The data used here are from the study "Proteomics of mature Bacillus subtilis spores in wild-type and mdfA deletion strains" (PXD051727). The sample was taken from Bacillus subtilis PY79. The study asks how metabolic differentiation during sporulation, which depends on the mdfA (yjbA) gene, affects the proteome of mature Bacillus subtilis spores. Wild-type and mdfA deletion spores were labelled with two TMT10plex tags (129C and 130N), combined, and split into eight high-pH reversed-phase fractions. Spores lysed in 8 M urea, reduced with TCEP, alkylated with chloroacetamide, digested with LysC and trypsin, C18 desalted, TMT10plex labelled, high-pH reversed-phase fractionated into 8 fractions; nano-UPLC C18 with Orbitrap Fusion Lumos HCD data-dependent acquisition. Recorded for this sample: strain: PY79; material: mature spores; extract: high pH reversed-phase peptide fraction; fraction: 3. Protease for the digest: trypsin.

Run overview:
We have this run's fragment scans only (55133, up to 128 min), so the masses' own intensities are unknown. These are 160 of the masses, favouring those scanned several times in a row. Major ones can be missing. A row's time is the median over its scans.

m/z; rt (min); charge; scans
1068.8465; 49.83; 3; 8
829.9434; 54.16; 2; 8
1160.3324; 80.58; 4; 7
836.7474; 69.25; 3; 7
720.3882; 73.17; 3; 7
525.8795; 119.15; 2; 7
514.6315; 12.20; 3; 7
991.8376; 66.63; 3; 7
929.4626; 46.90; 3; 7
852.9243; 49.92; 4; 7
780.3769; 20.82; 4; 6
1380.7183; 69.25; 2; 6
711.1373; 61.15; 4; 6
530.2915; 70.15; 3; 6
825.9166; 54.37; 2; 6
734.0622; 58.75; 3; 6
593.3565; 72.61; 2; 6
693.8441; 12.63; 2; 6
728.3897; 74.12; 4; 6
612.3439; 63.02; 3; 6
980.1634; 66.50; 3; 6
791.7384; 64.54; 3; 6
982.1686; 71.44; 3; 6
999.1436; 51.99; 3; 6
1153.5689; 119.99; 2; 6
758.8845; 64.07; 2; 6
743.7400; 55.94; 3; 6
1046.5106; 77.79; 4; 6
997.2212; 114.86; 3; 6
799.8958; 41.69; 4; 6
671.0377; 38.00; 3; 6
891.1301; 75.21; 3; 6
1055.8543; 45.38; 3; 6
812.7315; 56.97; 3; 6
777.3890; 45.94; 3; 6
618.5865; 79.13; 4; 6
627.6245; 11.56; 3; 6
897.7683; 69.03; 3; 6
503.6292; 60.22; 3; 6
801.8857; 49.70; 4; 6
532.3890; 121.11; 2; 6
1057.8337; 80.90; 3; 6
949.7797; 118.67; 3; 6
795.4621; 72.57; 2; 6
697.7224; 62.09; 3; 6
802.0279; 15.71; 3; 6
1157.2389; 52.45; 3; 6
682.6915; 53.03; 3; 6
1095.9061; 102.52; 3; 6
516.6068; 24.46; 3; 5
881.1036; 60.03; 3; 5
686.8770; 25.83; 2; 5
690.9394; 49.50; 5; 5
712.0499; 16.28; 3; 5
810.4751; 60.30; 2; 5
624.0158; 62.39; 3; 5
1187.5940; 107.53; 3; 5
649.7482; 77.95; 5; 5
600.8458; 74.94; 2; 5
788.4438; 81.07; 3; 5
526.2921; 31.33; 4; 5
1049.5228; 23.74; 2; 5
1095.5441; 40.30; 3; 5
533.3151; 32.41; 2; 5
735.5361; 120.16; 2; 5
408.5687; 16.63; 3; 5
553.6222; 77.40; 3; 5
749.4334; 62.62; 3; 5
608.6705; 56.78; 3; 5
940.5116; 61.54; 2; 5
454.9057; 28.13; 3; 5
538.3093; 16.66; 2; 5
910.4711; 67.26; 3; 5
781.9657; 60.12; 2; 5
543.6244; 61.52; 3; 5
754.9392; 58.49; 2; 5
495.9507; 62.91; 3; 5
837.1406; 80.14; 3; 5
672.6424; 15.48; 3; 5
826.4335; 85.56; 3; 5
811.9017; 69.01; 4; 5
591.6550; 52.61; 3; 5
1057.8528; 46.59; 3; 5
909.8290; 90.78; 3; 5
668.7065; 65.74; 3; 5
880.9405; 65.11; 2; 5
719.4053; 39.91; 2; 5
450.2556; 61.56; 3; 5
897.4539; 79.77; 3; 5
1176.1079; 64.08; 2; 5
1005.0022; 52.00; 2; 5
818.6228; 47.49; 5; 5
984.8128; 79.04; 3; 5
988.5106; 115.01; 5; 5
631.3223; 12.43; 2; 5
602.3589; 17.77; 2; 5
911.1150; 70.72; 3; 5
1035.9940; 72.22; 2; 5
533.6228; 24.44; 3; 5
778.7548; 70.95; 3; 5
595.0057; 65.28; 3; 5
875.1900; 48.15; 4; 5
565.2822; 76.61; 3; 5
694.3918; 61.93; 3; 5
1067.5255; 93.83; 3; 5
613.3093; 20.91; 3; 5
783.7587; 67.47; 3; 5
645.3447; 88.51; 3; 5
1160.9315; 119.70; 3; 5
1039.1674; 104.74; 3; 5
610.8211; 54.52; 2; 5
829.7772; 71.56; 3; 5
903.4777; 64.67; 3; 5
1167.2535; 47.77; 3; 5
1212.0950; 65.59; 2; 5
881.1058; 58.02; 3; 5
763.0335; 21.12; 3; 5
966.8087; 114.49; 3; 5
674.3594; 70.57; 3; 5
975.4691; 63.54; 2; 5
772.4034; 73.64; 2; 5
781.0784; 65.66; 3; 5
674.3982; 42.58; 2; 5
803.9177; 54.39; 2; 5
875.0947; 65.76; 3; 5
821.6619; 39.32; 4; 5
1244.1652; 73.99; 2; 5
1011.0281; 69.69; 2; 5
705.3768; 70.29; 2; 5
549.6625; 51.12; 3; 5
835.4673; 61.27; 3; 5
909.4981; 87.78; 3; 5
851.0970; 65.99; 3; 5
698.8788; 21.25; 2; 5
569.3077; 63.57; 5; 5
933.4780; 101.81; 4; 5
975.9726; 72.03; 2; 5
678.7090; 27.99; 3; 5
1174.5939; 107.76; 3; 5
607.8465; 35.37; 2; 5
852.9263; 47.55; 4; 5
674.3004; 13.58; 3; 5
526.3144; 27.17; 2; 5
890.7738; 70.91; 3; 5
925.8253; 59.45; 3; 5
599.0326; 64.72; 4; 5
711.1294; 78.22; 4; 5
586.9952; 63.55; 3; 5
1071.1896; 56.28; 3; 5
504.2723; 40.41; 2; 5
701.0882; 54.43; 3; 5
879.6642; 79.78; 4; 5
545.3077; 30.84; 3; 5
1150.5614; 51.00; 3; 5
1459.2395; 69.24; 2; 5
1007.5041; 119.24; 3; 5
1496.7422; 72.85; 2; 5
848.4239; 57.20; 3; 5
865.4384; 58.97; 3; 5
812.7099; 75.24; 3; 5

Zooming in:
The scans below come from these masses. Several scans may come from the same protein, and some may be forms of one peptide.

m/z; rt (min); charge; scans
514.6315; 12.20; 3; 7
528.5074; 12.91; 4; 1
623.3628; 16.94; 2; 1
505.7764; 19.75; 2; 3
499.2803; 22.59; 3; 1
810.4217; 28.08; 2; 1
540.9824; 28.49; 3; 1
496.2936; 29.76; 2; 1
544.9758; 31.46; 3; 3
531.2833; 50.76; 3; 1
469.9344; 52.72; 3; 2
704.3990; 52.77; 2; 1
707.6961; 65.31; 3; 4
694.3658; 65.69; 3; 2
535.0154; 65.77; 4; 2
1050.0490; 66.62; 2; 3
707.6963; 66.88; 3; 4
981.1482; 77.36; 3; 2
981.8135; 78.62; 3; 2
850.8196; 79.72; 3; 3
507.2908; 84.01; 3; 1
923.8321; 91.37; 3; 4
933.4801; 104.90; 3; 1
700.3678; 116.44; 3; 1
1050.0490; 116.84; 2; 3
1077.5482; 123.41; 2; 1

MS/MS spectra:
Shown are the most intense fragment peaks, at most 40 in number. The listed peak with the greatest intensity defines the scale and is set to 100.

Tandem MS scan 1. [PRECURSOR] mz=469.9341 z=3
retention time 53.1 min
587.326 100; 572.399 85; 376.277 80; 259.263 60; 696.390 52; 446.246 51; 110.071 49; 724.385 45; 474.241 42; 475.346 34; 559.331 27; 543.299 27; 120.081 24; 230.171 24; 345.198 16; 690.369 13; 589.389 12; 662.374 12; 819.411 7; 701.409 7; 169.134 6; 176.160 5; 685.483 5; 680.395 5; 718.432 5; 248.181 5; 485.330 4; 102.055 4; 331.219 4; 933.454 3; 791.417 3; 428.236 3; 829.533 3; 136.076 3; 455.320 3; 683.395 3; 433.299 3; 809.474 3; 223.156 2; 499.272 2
Leading candidate: (+229.16)-TDPFENVK(+229.16) [confident]
Fragment assignments: 102.055 immonium E, 120.081 immonium F, 230.171 intact tag, 331.219 b1, 376.277 y1, 428.236 b2-H2O, 446.246 b2, 475.346 y2, 543.299 b3, 589.389 y3, 662.374 a4, 690.369 b4, 701.409 y4-NH3, 718.432 y4, 791.417 a5, 819.411 b5, 933.454 b6

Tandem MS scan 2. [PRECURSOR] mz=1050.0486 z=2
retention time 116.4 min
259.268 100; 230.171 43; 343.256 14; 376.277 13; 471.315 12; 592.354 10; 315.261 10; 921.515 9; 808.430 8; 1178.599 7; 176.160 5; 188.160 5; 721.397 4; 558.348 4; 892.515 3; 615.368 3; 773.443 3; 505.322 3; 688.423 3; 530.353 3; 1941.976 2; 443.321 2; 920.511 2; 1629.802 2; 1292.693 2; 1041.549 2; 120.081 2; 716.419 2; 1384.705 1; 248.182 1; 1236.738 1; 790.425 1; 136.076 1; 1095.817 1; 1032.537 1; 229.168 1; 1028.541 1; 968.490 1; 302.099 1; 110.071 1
Leading candidate: (+229.16)-LQSGTGFEELSESEK(+229.16) [confident]
Fragment assignments: 120.081 immonium F, 230.171 intact tag, 315.261 a1, 343.256 b1, 376.277 y1, 443.321 a2, 471.315 b2, 505.322 y2, 530.353 a3, 558.348 b3, 592.354 y3, 615.368 b4, 688.423 a5, 716.419 b5, 721.397 y4, 773.443 b6, 790.425 y5-H2O, 808.430 y5, 892.515 a7, 920.511 b7, 921.515 y6, 1041.549 p-NH3 2+, 1178.599 b9

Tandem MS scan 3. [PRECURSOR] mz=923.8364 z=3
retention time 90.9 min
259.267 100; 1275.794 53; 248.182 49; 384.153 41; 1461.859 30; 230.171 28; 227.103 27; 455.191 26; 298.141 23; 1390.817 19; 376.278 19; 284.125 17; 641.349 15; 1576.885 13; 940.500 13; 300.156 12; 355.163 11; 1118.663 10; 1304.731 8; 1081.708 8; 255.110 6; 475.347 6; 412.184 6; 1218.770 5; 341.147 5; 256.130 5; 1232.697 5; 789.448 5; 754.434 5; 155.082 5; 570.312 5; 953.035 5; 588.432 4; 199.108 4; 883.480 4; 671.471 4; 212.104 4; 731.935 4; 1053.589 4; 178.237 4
Leading candidate: unassigned

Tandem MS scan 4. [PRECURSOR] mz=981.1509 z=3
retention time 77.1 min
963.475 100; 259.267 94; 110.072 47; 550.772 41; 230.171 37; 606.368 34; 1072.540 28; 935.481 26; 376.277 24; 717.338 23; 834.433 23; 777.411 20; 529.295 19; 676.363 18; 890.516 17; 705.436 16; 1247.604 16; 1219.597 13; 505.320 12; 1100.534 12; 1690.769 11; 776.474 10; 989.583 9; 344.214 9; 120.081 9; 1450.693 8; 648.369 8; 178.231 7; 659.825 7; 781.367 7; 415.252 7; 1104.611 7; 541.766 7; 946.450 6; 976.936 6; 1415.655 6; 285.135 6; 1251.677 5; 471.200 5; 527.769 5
Leading candidate: (+229.16)-NANFTGEHFADQEFDVNAVTEK(+229.16) [confident]
Fragment assignments: 110.072 immonium H, 120.081 immonium F, 230.171 intact tag, 285.135 internal HF, 344.214 b1, 376.277 y1, 415.252 b2, 471.200 internal GEHF, 505.320 y2, 529.295 b3, 541.766 b8-H2O 2+, 550.772 b8 2+, 606.368 y3, 648.369 a4, 659.825 b10 2+, 676.363 b4, 705.436 y4, 717.338 b11 2+, 776.474 y5, 777.411 b5, 781.367 b12 2+, 834.433 b6, 890.516 y6, 935.481 a7, 946.450 b7-NH3, 963.475 b7, 976.936 b15 2+, 989.583 y7, 1072.540 a8, 1100.534 b8, 1104.611 y8, 1247.604 b9, 1251.677 y9, 1415.655 b11-H2O, 1690.769 b13

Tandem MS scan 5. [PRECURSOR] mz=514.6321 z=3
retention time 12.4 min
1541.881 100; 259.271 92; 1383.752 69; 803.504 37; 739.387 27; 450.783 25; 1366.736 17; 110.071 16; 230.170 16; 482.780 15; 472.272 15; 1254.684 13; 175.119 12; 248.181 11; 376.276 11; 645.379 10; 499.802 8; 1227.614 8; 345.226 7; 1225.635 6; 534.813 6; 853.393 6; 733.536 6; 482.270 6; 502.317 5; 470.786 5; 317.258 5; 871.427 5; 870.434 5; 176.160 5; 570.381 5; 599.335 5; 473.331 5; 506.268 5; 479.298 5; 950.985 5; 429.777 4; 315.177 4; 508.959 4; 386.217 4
Leading candidate: (+229.16)-TK(+229.16)DHQEGIR [fairly confident]
Fragment assignments: 110.071 immonium H, 175.119 y1, 230.170 intact tag, 345.226 y3, 470.786 b4 2+, 508.959 p-NH3 3+, 534.813 b5 2+, 599.335 b6 2+, 739.387 y6, 803.504 b3, 1254.684 b7, 1541.881 p

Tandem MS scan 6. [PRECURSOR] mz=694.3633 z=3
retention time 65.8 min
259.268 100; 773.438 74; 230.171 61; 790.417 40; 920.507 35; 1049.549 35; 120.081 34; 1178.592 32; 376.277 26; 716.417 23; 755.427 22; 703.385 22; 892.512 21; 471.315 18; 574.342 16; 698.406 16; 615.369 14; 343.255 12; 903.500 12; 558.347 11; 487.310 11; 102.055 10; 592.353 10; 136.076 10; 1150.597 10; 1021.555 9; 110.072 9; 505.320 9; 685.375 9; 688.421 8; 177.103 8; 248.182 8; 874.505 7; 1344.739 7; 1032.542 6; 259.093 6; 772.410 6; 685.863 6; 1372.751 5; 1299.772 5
Against scan 2, the neutral mass is about 18.01 Da lighter. Shared peaks include that scan's b4, b5, b6, b7, b9, y1, y2 and y3. Shifted by that mass: scan 2's y4 to 703.385, y5 to 790.417, y6 to 903.500.
Leading candidate: (+229.16)-LQSGTGFEELSE(-18.01)SEK(+229.16) [tentative]; or (+229.16)-LQSGTGFEELSES(-18.01)EK(+229.16) [doubtful]
The fragments leave the site open.
Fragment assignments (top candidate): 102.055 immonium E, 120.081 immonium F, 230.171 intact tag, 259.093 internal EE, 343.255 b1, 376.277 y1, 471.315 b2, 487.310 y2-H2O, 505.320 y2, 558.347 b3, 574.342 y3-H2O, 592.353 y3, 615.369 b4, 685.375 y4-H2O, 688.421 a5, 698.406 b5-H2O, 703.385 y4, 716.417 b5, 755.427 b6-H2O, 772.410 y5-H2O, 773.438 b6, 790.417 y5, 892.512 a7, 903.500 y6, 920.507 b7, 1021.555 a8, 1032.542 y7, 1049.549 b8, 1150.597 a9, 1178.592 b9

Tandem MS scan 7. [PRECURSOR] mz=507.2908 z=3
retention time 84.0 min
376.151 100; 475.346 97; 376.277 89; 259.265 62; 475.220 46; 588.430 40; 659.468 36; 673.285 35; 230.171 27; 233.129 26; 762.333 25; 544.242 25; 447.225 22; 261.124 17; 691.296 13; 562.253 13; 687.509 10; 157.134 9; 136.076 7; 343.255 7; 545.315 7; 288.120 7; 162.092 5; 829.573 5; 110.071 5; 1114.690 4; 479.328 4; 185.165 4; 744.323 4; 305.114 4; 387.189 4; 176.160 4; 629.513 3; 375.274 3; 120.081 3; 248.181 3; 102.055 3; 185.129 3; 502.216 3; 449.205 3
Leading candidate: not identified

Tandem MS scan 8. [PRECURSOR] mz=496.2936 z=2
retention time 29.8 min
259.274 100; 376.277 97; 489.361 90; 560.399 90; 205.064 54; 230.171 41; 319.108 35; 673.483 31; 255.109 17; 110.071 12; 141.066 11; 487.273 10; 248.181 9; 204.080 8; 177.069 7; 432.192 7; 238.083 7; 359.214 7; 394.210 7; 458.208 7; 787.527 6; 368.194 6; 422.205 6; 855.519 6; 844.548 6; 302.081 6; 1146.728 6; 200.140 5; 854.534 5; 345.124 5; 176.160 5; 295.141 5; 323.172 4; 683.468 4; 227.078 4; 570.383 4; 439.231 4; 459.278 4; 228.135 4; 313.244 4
Leading candidate: M(+15.99)GNLAIK(+229.16) [confident]
Fragment assignments: 141.066 b2-CH4SO, 177.069 a2, 200.140 internal NL-CO, 205.064 b2, 228.135 internal NL, 230.171 intact tag, 255.109 b3-CH4SO, 302.081 b3-NH3, 319.108 b3, 368.194 b4-CH4SO, 376.277 y1, 432.192 b4, 439.231 b5-CH4SO, 489.361 y2, 560.399 y3, 673.483 y4, 787.527 y5, 844.548 y6

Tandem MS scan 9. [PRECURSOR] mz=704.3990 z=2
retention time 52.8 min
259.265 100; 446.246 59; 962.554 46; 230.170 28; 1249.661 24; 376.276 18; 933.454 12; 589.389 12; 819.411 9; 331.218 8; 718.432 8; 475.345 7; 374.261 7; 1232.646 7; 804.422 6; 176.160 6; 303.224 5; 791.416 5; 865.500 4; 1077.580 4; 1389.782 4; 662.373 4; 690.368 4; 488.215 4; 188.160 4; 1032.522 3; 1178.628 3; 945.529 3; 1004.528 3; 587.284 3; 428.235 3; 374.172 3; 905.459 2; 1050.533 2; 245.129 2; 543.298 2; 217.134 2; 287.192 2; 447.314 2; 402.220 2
The same neutral mass as scan 1, at another charge and at about the same time. The peaks in common include that scan's b3, b4, b5, b6, y1, y2, y3 and y4.
Leading candidate: (+229.16)-TDPFENVK(+229.16) [confident]
Fragment assignments: 217.134 internal PF-CO, 230.170 intact tag, 245.129 internal PF, 303.224 a1, 331.218 b1, 374.172 internal PFE, 376.276 y1, 428.235 b2-H2O, 446.246 b2, 475.345 y2, 488.215 internal PFEN, 543.298 b3, 587.284 internal PFENV, 589.389 y3, 662.373 a4, 690.368 b4, 718.432 y4, 791.416 a5, 819.411 b5, 865.500 y5, 905.459 a6, 933.454 b6, 945.529 y6-NH3, 962.554 y6, 1004.528 a7, 1032.522 b7, 1077.580 y7

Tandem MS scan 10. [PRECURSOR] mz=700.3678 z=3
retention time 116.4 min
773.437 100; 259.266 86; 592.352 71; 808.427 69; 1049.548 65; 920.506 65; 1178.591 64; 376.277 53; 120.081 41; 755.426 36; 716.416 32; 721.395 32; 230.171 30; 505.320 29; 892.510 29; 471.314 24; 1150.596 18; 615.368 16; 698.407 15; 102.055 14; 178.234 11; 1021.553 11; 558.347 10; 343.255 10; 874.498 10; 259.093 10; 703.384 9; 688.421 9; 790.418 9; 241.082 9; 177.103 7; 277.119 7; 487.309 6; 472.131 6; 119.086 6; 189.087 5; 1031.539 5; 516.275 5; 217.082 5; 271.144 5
Same neutral mass as scan 2, in a different charge state and at about the same time. Recurring here: scan 2's b6, b7, b9, y1, y2, y3, y4 and y5.
Leading candidate: (+229.16)-LQSGTGFEELSESEK(+229.16) [confident]
Fragment assignments: 102.055 immonium E, 120.081 immonium F, 189.087 internal SE-CO, 217.082 internal SE, 230.171 intact tag, 241.082 internal EE-H2O, 259.093 internal EE, 277.119 internal FE, 343.255 b1, 376.277 y1, 471.314 b2, 487.309 y2-H2O, 505.320 y2, 558.347 b3, 592.352 y3, 615.368 b4, 688.421 a5, 698.407 b5-H2O, 703.384 y4-H2O, 716.416 b5, 721.395 y4, 755.426 b6-H2O, 773.437 b6, 790.418 y5-H2O, 808.427 y5, 892.510 a7, 920.506 b7, 1021.553 a8, 1031.539 b8-H2O, 1049.548 b8, 1150.596 a9, 1178.591 b9

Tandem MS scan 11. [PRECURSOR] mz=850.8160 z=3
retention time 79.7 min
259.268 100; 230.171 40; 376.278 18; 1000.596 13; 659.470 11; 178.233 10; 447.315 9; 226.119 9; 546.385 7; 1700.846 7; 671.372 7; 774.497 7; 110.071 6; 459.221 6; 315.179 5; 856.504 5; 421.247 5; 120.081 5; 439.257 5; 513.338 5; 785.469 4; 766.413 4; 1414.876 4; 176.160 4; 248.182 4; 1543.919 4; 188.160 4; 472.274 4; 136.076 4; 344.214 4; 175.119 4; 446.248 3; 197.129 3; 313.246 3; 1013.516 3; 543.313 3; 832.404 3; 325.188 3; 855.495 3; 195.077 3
Leading candidate: (+229.16)-NQAQLAFDAGEEELAK(+229.16)K(+229.16) selected as M+1 [fairly confident]
Fragment assignments: 120.081 immonium F, 230.171 intact tag, 344.214 b1, 376.278 y1, 472.274 b2, 543.313 b3, 671.372 b4, 855.495 b6, 856.504 b6 isotope

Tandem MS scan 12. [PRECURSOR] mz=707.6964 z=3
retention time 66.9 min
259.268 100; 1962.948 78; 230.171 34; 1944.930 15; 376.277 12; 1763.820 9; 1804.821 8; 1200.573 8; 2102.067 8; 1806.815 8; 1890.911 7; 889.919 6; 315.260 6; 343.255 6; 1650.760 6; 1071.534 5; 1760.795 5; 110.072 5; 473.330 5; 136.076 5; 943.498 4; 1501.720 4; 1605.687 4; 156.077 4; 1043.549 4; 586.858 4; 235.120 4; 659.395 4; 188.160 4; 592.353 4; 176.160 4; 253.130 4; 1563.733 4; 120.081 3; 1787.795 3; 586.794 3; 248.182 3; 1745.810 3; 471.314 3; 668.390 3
Compared with scan 2, the neutral mass is about 21.98 Da heavier. The peaks in common include scan 2's b1, b2, y1 and y3. Moved by the same mass: scan 2's b9 to 1200.573.
Leading candidate: (+229.16)-LQSGTGFEELSESEK(+229.16) + a sodium ion in place of a proton (+21.982 Da) (site open) [fairly confident]
Fragment assignments: 120.081 immonium F, 230.171 intact tag, 315.260 a1, 343.255 b1, 376.277 y1, 471.314 b2, 592.353 y3, 889.919 y14 2+, 1071.534 b8, 1200.573 b9, 1563.733 y12, 1650.760 y13, 1745.810 b14

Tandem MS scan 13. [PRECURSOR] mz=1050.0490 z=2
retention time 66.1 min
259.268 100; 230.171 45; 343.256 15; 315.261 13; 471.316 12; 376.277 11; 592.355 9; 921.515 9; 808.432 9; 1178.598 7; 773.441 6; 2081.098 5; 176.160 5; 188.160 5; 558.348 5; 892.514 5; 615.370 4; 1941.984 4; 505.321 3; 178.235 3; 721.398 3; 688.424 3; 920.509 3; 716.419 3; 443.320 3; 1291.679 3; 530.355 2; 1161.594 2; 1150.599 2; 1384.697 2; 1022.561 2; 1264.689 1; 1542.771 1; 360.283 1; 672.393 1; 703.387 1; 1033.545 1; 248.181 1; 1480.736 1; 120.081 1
The same precursor as scan 2, but 50 min earlier. Recurring here: scan 2's b7, b9, y1, y2, y3, y4, y5 and y6.
Leading candidate: (+229.16)-LQSGTGFEELSESEK(+229.16) [confident]
Fragment assignments: 120.081 immonium F, 230.171 intact tag, 315.261 a1, 343.256 b1, 376.277 y1, 443.320 a2, 471.316 b2, 505.321 y2, 530.355 a3, 558.348 b3, 592.355 y3, 615.370 b4, 688.424 a5, 703.387 y4-H2O, 716.419 b5, 721.398 y4, 773.441 b6, 808.432 y5, 892.514 a7, 920.509 b7, 921.515 y6, 1150.599 a9, 1161.594 y8-H2O, 1178.598 b9, 1291.679 b10

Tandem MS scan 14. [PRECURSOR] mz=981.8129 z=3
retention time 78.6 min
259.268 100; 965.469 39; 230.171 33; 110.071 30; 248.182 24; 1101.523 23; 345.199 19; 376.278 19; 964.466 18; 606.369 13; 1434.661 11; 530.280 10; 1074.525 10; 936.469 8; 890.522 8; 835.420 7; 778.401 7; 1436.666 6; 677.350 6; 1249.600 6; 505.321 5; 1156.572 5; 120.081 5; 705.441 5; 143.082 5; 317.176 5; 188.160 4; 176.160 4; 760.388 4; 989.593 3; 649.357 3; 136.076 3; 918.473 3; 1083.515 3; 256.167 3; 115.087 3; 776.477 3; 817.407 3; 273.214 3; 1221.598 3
Leading candidate: (+229.16)-N(+0.98)ANFTGEHFADQEFDVNAVTEK(+229.16) selected as M+1 [fairly confident]
Fragment assignments: 110.071 immonium H, 120.081 immonium F, 230.171 intact tag, 345.199 b1, 376.278 y1, 505.321 y2, 530.280 b3, 606.369 y3, 649.357 a4, 677.350 b4, 705.441 y4, 760.388 b5-H2O, 776.477 y5, 778.401 b5, 817.407 b6-H2O, 835.420 b6, 890.522 y6, 936.469 a7, 964.466 b7, 965.469 b7 isotope, 989.593 y7, 1074.525 y17-NH3 2+, 1083.515 b8-H2O, 1101.523 b8, 1434.661 b11

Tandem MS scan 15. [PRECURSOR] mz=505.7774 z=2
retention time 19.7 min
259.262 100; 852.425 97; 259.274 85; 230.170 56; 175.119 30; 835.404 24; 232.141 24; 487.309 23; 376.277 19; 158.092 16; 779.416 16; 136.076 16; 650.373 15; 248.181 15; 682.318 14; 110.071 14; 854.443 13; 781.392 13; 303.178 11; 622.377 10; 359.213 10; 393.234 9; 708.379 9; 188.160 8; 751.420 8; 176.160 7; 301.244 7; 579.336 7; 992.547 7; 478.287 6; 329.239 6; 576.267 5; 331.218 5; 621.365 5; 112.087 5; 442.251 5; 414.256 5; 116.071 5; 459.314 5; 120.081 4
Leading candidate: (+229.16)-VGTYEGR [confident]
Fragment assignments: 112.087 immonium R-NH3, 136.076 immonium Y, 158.092 y1-NH3, 175.119 y1, 230.170 intact tag, 232.141 y2, 301.244 a1, 329.239 b1, 459.314 a3, 487.309 b3, 622.377 a4, 650.373 b4, 682.318 y6, 751.420 a5, 779.416 b5

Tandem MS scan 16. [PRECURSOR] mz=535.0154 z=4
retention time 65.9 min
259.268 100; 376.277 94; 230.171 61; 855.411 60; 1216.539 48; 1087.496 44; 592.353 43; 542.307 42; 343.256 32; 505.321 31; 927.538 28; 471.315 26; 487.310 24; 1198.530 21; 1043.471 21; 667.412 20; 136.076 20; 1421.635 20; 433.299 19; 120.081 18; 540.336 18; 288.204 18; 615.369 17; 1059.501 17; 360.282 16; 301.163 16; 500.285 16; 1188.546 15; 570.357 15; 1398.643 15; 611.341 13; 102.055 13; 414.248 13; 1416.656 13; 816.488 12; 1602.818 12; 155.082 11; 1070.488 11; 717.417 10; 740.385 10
Against scan 13, this peptide measures about 37.95 Da heavier. Shared peaks include scan 13's b1, b2, b4, y1, y2 and y3. Shifted by that mass: scan 13's b9 to 1216.539.
Leading candidate: (+229.16)-LQSGTGFEELSESEK(+229.16), carrying a calcium ion in place of two protons (+37.947 Da) at an undetermined site [fairly confident]
Fragment assignments: 102.055 immonium E, 120.081 immonium F, 230.171 intact tag, 343.256 b1, 376.277 y1, 471.315 b2, 487.310 y2-H2O, 505.321 y2, 540.336 b3-H2O, 592.353 y3, 615.369 b4, 1059.501 a8, 1087.496 b8, 1188.546 a9, 1198.530 b9-H2O, 1216.539 b9, 1398.643 b11-H2O, 1416.656 b11, 1421.635 y10

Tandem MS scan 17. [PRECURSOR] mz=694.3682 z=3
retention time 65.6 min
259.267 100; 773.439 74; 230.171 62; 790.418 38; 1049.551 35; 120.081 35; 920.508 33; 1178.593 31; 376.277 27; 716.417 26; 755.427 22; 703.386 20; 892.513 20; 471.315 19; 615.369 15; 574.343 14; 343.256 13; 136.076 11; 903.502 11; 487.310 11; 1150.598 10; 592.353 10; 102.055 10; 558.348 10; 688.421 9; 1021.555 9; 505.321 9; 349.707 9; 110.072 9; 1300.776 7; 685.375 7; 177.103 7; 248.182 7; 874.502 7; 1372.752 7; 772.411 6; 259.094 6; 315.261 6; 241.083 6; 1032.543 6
Leading candidate: not identified

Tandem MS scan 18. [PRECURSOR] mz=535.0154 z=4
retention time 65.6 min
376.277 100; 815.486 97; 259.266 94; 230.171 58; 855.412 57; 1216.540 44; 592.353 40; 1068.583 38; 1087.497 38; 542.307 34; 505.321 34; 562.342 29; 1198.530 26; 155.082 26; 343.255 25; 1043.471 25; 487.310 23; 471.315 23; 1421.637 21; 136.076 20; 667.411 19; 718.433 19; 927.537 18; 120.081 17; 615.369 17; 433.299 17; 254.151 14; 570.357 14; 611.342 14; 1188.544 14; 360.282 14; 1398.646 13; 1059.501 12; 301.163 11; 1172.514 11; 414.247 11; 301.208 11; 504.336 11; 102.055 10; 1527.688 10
Same precursor as scan 16 and at about the same time. Shared peaks include scan 16's b2, b4, b8, b9, y1, y2, y3 and y10.
Leading candidate: (+229.16)-LQSGTGFEELSESEK(+229.16) and a calcium ion in place of two protons (+37.947 Da), position not fixed by the fragments [fairly confident]
Fragment assignments: 102.055 immonium E, 120.081 immonium F, 230.171 intact tag, 343.255 b1, 376.277 y1, 471.315 b2, 487.310 y2-H2O, 505.321 y2, 592.353 y3, 615.369 b4, 1059.501 a8, 1087.497 b8, 1188.544 a9, 1198.530 b9-H2O, 1216.540 b9, 1398.646 b11-H2O, 1421.637 y10, 1527.688 b12-H2O

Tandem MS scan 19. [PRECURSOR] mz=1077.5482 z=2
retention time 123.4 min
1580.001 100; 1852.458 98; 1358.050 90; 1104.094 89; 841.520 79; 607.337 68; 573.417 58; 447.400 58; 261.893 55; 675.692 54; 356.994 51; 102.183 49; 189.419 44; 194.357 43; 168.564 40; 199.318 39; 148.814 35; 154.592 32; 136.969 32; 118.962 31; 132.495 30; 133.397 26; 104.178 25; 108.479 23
Leading candidate: no reliable match

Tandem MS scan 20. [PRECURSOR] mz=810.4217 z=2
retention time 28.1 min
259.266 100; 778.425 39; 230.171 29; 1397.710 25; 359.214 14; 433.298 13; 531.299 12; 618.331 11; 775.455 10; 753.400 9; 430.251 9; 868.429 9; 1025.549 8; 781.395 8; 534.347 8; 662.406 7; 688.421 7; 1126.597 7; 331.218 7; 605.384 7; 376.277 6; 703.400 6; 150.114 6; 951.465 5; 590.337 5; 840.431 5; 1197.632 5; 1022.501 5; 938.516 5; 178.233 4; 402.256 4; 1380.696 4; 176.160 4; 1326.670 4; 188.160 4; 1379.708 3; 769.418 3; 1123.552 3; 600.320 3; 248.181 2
Leading candidate: (+229.16)-EATSYSM(+15.99)ATGK(+229.16) [confident]
Fragment assignments: 230.171 intact tag, 331.218 a1, 359.214 b1, 376.277 y1, 402.256 a2, 430.251 b2, 433.298 y2, 531.299 b3, 534.347 y3, 590.337 a4, 600.320 b4-H2O, 605.384 y4, 618.331 b4, 688.421 y5-CH4SO, 753.400 a5, 775.455 y6-CH4SO, 778.425 p-CH4SO 2+, 781.395 b5, 840.431 a6, 868.429 b6, 938.516 y7-CH4SO, 951.465 b7-CH4SO, 1022.501 b8-CH4SO, 1025.549 y8-CH4SO, 1123.552 b9-CH4SO, 1126.597 y9-CH4SO, 1197.632 y10-CH4SO

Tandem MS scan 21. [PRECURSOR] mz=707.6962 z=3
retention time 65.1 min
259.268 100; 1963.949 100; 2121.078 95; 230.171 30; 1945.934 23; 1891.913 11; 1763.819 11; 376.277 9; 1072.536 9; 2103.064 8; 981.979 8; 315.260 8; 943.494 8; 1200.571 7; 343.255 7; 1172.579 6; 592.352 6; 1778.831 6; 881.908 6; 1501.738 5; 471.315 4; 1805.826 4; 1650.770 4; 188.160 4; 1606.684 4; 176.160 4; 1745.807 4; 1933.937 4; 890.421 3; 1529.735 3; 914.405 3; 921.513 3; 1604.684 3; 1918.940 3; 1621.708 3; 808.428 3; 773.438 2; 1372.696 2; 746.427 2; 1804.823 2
Leading candidate: (+229.16)-LQSGTGFEELSESEK(+229.16), carrying a sodium ion in place of a proton (+21.982 Da) at an undetermined site [tentative]
Fragment assignments: 230.171 intact tag, 315.260 a1, 343.255 b1, 376.277 y1, 471.315 b2, 592.352 y3, 773.438 b6, 808.428 y5, 921.513 y6, 1072.536 y7, 1172.579 a9, 1200.571 b9, 1501.738 a12, 1529.735 b12, 1650.770 y13, 1745.807 b14, 1778.831 y14, 2121.078 p

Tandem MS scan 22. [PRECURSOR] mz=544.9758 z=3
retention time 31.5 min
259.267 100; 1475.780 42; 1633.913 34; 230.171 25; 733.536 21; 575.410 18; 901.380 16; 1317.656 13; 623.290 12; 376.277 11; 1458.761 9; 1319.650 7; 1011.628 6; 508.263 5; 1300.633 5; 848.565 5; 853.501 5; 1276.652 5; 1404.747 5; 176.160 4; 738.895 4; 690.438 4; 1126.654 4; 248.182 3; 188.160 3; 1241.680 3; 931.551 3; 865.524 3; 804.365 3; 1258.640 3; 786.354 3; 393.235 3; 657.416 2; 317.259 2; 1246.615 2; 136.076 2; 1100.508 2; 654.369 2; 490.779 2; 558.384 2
Leading candidate: (+229.16)-EESNRAGNVLRR selected as M+3 [tentative]; or (+229.16)-YYDNDK(+229.16)K(+229.16) [doubtful]
Different peptides fit this precursor.
Fragment assignments (top candidate): 230.171 intact tag, 393.235 y7 2+, 657.416 y5

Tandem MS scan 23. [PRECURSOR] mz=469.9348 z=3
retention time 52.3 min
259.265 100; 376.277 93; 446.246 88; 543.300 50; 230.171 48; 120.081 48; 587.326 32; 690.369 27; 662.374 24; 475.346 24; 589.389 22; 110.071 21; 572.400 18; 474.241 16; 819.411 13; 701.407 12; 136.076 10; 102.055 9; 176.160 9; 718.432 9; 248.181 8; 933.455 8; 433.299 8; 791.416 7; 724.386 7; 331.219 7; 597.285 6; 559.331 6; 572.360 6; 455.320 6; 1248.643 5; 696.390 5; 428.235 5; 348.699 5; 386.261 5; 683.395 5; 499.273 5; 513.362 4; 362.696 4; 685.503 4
The same neutral mass as scan 9, in a different charge state and at about the same time. Shared peaks include scan 9's b3, b4, b5, b6, y1, y2, y3 and y4.
Leading candidate: (+229.16)-TDPFENVK(+229.16) [confident]
Fragment assignments: 102.055 immonium E, 120.081 immonium F, 230.171 intact tag, 331.219 b1, 376.277 y1, 428.235 b2-H2O, 446.246 b2, 475.346 y2, 543.300 b3, 572.360 y3-NH3, 589.389 y3, 662.374 a4, 690.369 b4, 701.407 y4-NH3, 718.432 y4, 791.416 a5, 819.411 b5, 933.455 b6

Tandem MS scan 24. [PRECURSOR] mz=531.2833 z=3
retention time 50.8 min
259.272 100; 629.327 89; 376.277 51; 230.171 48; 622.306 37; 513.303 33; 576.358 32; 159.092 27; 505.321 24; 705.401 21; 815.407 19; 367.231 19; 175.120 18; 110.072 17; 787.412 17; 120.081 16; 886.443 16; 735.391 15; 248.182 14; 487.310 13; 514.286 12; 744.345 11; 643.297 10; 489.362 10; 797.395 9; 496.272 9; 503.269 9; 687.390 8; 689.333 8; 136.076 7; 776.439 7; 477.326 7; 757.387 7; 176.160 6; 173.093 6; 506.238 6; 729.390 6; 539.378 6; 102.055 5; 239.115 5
Leading candidate: (+229.16)-HFDWAEAEK(+229.16) selected as M+1 [confident]
Fragment assignments: 102.055 immonium E, 110.072 immonium H, 120.081 immonium F, 159.092 immonium W, 230.171 intact tag, 367.231 b1, 376.277 y1, 487.310 y2-H2O, 505.321 y2, 576.358 y3, 629.327 b3, 687.390 y4-H2O, 705.401 y4, 776.439 y5, 787.412 a4, 797.395 b4-H2O, 815.407 b4, 886.443 b5

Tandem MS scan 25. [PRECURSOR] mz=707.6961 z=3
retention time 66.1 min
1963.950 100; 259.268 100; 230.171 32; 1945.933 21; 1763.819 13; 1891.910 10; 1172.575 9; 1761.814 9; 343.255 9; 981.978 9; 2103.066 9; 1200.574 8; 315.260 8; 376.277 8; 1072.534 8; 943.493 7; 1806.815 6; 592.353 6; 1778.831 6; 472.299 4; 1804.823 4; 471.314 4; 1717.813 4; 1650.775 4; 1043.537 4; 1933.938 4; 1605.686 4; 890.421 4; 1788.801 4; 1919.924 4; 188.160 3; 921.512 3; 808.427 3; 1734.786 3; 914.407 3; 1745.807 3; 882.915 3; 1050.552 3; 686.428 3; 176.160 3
Same precursor as scan 12. A modification may sit on another residue here, which would move the fragments between the two sites. Recurring here: that scan's b1, b2, b9, b14, y1, y3 and y13.
Leading candidate: (+229.16)-LQSGTGFEELSESEK(+229.16) plus a sodium ion in place of a proton (+21.982 Da), site not determined [fairly confident]
Fragment assignments: 230.171 intact tag, 315.260 a1, 343.255 b1, 376.277 y1, 471.314 b2, 592.353 y3, 808.427 y5, 921.512 y6, 1072.534 y7, 1172.575 a9, 1200.574 b9, 1650.775 y13, 1717.813 a14, 1745.807 b14, 1761.814 y14-NH3, 1778.831 y14

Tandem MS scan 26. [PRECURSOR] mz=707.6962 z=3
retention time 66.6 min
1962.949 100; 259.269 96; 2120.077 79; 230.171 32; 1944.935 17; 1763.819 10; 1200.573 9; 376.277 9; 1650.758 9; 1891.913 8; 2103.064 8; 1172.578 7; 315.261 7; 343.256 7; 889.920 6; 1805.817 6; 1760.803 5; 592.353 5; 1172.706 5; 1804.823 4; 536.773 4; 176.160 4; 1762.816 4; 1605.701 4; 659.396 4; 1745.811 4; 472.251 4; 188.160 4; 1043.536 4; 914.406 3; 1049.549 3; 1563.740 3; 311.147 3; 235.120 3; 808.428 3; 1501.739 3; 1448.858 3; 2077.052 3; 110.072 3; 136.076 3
Same neutral mass and time as scan 12, whose b9, b14, y3, y12, y13 and y14 2+ are here too. So it is probably the same peptide, though this scan can't settle it alone.
Leading candidate: unidentified

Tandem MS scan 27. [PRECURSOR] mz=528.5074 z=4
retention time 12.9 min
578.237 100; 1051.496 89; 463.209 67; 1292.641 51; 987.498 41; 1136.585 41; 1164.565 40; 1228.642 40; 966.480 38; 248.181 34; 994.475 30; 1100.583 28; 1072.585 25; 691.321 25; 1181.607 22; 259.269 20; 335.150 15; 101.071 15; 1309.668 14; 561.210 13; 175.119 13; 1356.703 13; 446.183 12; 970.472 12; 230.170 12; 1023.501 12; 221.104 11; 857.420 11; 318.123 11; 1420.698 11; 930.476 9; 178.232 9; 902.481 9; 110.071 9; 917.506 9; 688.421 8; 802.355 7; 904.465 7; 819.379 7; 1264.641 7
Leading candidate: unidentified

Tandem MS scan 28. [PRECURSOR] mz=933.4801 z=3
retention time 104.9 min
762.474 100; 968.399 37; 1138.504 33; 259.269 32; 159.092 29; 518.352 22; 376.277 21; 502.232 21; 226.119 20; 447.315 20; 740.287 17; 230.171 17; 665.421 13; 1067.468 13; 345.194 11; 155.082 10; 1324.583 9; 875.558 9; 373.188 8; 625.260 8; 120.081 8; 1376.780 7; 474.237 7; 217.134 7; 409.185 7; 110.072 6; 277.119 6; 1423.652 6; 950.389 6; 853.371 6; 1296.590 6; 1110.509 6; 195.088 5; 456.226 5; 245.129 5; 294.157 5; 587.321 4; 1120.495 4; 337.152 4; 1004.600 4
Leading candidate: HGVDTNDIDVAWVPGAFEIPFAAK(+229.16) [fairly confident]
Fragment assignments: 110.072 immonium H, 120.081 immonium F, 155.082 internal PG, 159.092 immonium W, 195.088 b2, 217.134 internal PF-CO, 226.119 internal PGA, 230.171 intact tag, 245.129 internal PF, 277.119 internal FE, 294.157 b3, 373.188 internal PGAF, 376.277 y1, 409.185 b4, 447.315 y2, 502.232 internal PGAFE, 518.352 y3, 665.421 y4, 762.474 y5, 875.558 y6, 950.389 b9-NH3, 1004.600 y7, 1120.495 b11-NH3, 1376.780 y11

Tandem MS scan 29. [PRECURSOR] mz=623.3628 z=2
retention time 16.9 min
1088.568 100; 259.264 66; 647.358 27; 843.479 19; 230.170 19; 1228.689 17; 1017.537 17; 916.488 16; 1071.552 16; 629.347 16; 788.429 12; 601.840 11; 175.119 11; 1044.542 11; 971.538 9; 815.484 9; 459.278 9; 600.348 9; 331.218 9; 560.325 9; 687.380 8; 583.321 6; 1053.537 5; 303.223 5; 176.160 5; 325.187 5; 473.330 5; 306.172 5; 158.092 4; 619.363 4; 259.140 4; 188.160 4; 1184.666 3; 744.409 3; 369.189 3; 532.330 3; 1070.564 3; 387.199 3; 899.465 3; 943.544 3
Leading candidate: (+229.16)-TQNEAPK(+229.16) [fairly confident]
Fragment assignments: 230.170 intact tag, 303.223 a1, 331.218 b1, 459.278 b2, 473.330 y2
Another precursor seems to contribute: (+229.16)-TQTSPVQTR, 2+, precursor 623.85. Ions: 175.119 y1, 560.325 b3, 600.348 y5, 647.358 b4, 687.380 y6, 744.409 b5, 788.429 y7, 843.479 b6, 916.488 y8, 971.538 b7

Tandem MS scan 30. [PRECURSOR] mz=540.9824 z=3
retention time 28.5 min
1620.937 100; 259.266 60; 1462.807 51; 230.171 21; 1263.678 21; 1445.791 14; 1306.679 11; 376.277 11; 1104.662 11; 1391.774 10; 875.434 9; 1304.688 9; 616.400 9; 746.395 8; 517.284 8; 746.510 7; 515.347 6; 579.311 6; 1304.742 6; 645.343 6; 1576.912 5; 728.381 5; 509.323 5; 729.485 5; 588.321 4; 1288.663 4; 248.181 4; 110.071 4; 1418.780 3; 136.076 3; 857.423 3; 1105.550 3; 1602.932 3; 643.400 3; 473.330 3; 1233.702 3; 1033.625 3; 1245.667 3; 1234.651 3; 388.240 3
Leading candidate: (+229.16)-SAEAGTELTRK(+229.16) [confident]
Fragment assignments: 230.171 intact tag, 376.277 y1, 388.240 b2, 515.347 y2-NH3, 517.284 b3, 588.321 b4, 616.400 y3-NH3, 645.343 b5, 728.381 b6-H2O, 729.485 y4-NH3, 746.395 b6, 746.510 y4, 857.423 b7-H2O, 875.434 b7, 1033.625 y7, 1104.662 y8, 1233.702 y9, 1245.667 b10, 1304.742 y10, 1620.937 p

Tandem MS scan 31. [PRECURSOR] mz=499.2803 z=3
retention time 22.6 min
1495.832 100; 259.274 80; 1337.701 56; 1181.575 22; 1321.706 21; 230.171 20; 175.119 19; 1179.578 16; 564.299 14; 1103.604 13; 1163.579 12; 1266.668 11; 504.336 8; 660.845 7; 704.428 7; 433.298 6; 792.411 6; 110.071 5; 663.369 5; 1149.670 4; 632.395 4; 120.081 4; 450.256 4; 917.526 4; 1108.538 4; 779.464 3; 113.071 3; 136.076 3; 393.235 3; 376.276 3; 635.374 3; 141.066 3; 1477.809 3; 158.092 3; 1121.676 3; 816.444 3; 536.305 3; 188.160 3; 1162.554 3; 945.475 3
Leading candidate: (+229.16)-YGNVEK(+229.16)GDR [confident]
Fragment assignments: 136.076 immonium Y, 158.092 y1-NH3, 175.119 y1, 230.171 intact tag, 393.235 b1, 450.256 b2, 536.305 a3, 564.299 b3, 635.374 a4, 663.369 b4, 704.428 y4, 792.411 b5, 816.444 y5-NH3, 1103.604 y8, 1121.676 a6, 1149.670 b6, 1495.832 p

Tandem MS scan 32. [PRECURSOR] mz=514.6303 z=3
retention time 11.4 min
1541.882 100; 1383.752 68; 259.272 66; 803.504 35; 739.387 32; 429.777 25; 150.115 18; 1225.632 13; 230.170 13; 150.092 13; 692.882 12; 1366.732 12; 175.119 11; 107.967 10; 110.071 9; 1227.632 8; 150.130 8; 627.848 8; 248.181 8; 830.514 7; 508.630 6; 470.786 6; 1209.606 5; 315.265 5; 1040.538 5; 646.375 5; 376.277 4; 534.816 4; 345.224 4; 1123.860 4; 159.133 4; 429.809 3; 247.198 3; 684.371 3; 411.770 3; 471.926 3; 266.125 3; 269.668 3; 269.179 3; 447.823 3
Same precursor as scan 5. The peaks in common include that scan's b3, b4 2+, b5 2+, y1, y3 and y6.
Leading candidate: (+229.16)-TK(+229.16)DHQEGIR [fairly confident]
Fragment assignments: 110.071 immonium H, 175.119 y1, 230.170 intact tag, 345.224 y3, 470.786 b4 2+, 508.630 p-H2O 3+, 534.816 b5 2+, 627.848 b7 2+, 739.387 y6, 803.504 b3, 1541.882 p

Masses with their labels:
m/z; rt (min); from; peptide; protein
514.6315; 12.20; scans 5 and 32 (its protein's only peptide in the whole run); (+229.16)-TK(+229.16)DHQEGIR; yhaR (rests on one peptide)
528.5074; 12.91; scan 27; not assigned; -
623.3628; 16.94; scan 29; (+229.16)-TQNEAPK(+229.16); qoxA
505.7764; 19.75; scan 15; (+229.16)-VGTYEGR; qoxA
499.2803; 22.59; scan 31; (+229.16)-YGNVEK(+229.16)GDR; acsA
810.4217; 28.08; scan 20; (+229.16)-EATSYSM(+15.99)ATGK(+229.16); azoR2
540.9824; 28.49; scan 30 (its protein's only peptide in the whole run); (+229.16)-SAEAGTELTRK(+229.16); liaH (rests on one peptide)
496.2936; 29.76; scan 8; M(+15.99)GNLAIK(+229.16); acsA
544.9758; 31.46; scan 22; (+229.16)-EESNRAGNVLRR selected as M+3 (uncertain); acsA, if the peptide is right
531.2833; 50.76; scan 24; (+229.16)-HFDWAEAEK(+229.16) selected as M+1; acsA
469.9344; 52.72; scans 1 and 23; (+229.16)-TDPFENVK(+229.16); qoxA
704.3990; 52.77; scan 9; (+229.16)-TDPFENVK(+229.16); qoxA
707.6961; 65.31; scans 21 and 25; (+229.16)-LQSGTGFEELSESEK(+229.16) + a sodium ion in place of a proton (+21.982 Da) (site open); azoR2
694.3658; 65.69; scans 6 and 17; (+229.16)-LQSGTGFEELSE(-18.01)SEK(+229.16) (site uncertain); azoR2
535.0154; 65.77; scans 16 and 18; (+229.16)-LQSGTGFEELSESEK(+229.16) + a calcium ion in place of two protons (+37.947 Da) (site open); azoR2
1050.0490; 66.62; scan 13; (+229.16)-LQSGTGFEELSESEK(+229.16); azoR2
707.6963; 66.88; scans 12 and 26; (+229.16)-LQSGTGFEELSESEK(+229.16) + a sodium ion in place of a proton (+21.982 Da) (site open); azoR2
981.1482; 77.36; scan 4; (+229.16)-NANFTGEHFADQEFDVNAVTEK(+229.16); qoxA
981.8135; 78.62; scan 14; (+229.16)-N(+0.98)ANFTGEHFADQEFDVNAVTEK(+229.16) selected as M+1; qoxA
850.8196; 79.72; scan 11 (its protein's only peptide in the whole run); (+229.16)-NQAQLAFDAGEEELAK(+229.16)K(+229.16) selected as M+1; liaH (rests on one peptide)
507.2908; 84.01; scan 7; not assigned; -
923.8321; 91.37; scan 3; not assigned; -
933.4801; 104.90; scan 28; HGVDTNDIDVAWVPGAFEIPFAAK(+229.16); ribH
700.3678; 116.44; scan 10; (+229.16)-LQSGTGFEELSESEK(+229.16); azoR2
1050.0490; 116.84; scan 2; (+229.16)-LQSGTGFEELSESEK(+229.16); azoR2
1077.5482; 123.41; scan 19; not assigned; -

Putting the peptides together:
- Scans 1, 4, 9, 14, 15, 23 and 29: 4 peptides of Quinol oxidase subunit 2 (qoxA, P34957). These scans cover residues 204-232, 241-247 and 302-309 of its 321 residues.
- Scans 2, 6, 10, 12, 13, 16, 18, 20 and 25: 2 peptides of FMN-dependent NADH:quinone oxidoreductase 2 (azoR2, O32224). These scans cover residues 14-24 and 63-77 of its 211 residues. Scan 21 may belong here too.
- Scans 8, 24 and 31: 3 peptides of Acetyl-coenzyme A synthetase (acsA, P39062). These scans cover residues 24-32, 93-101 and 403-409 of its 572 residues. Scan 22 may belong here too.
- Scans 11 and 30: 2 peptides of Protein LiaH (liaH, O32201). These scans cover residues 72-88 and 186-196 of its 225 residues.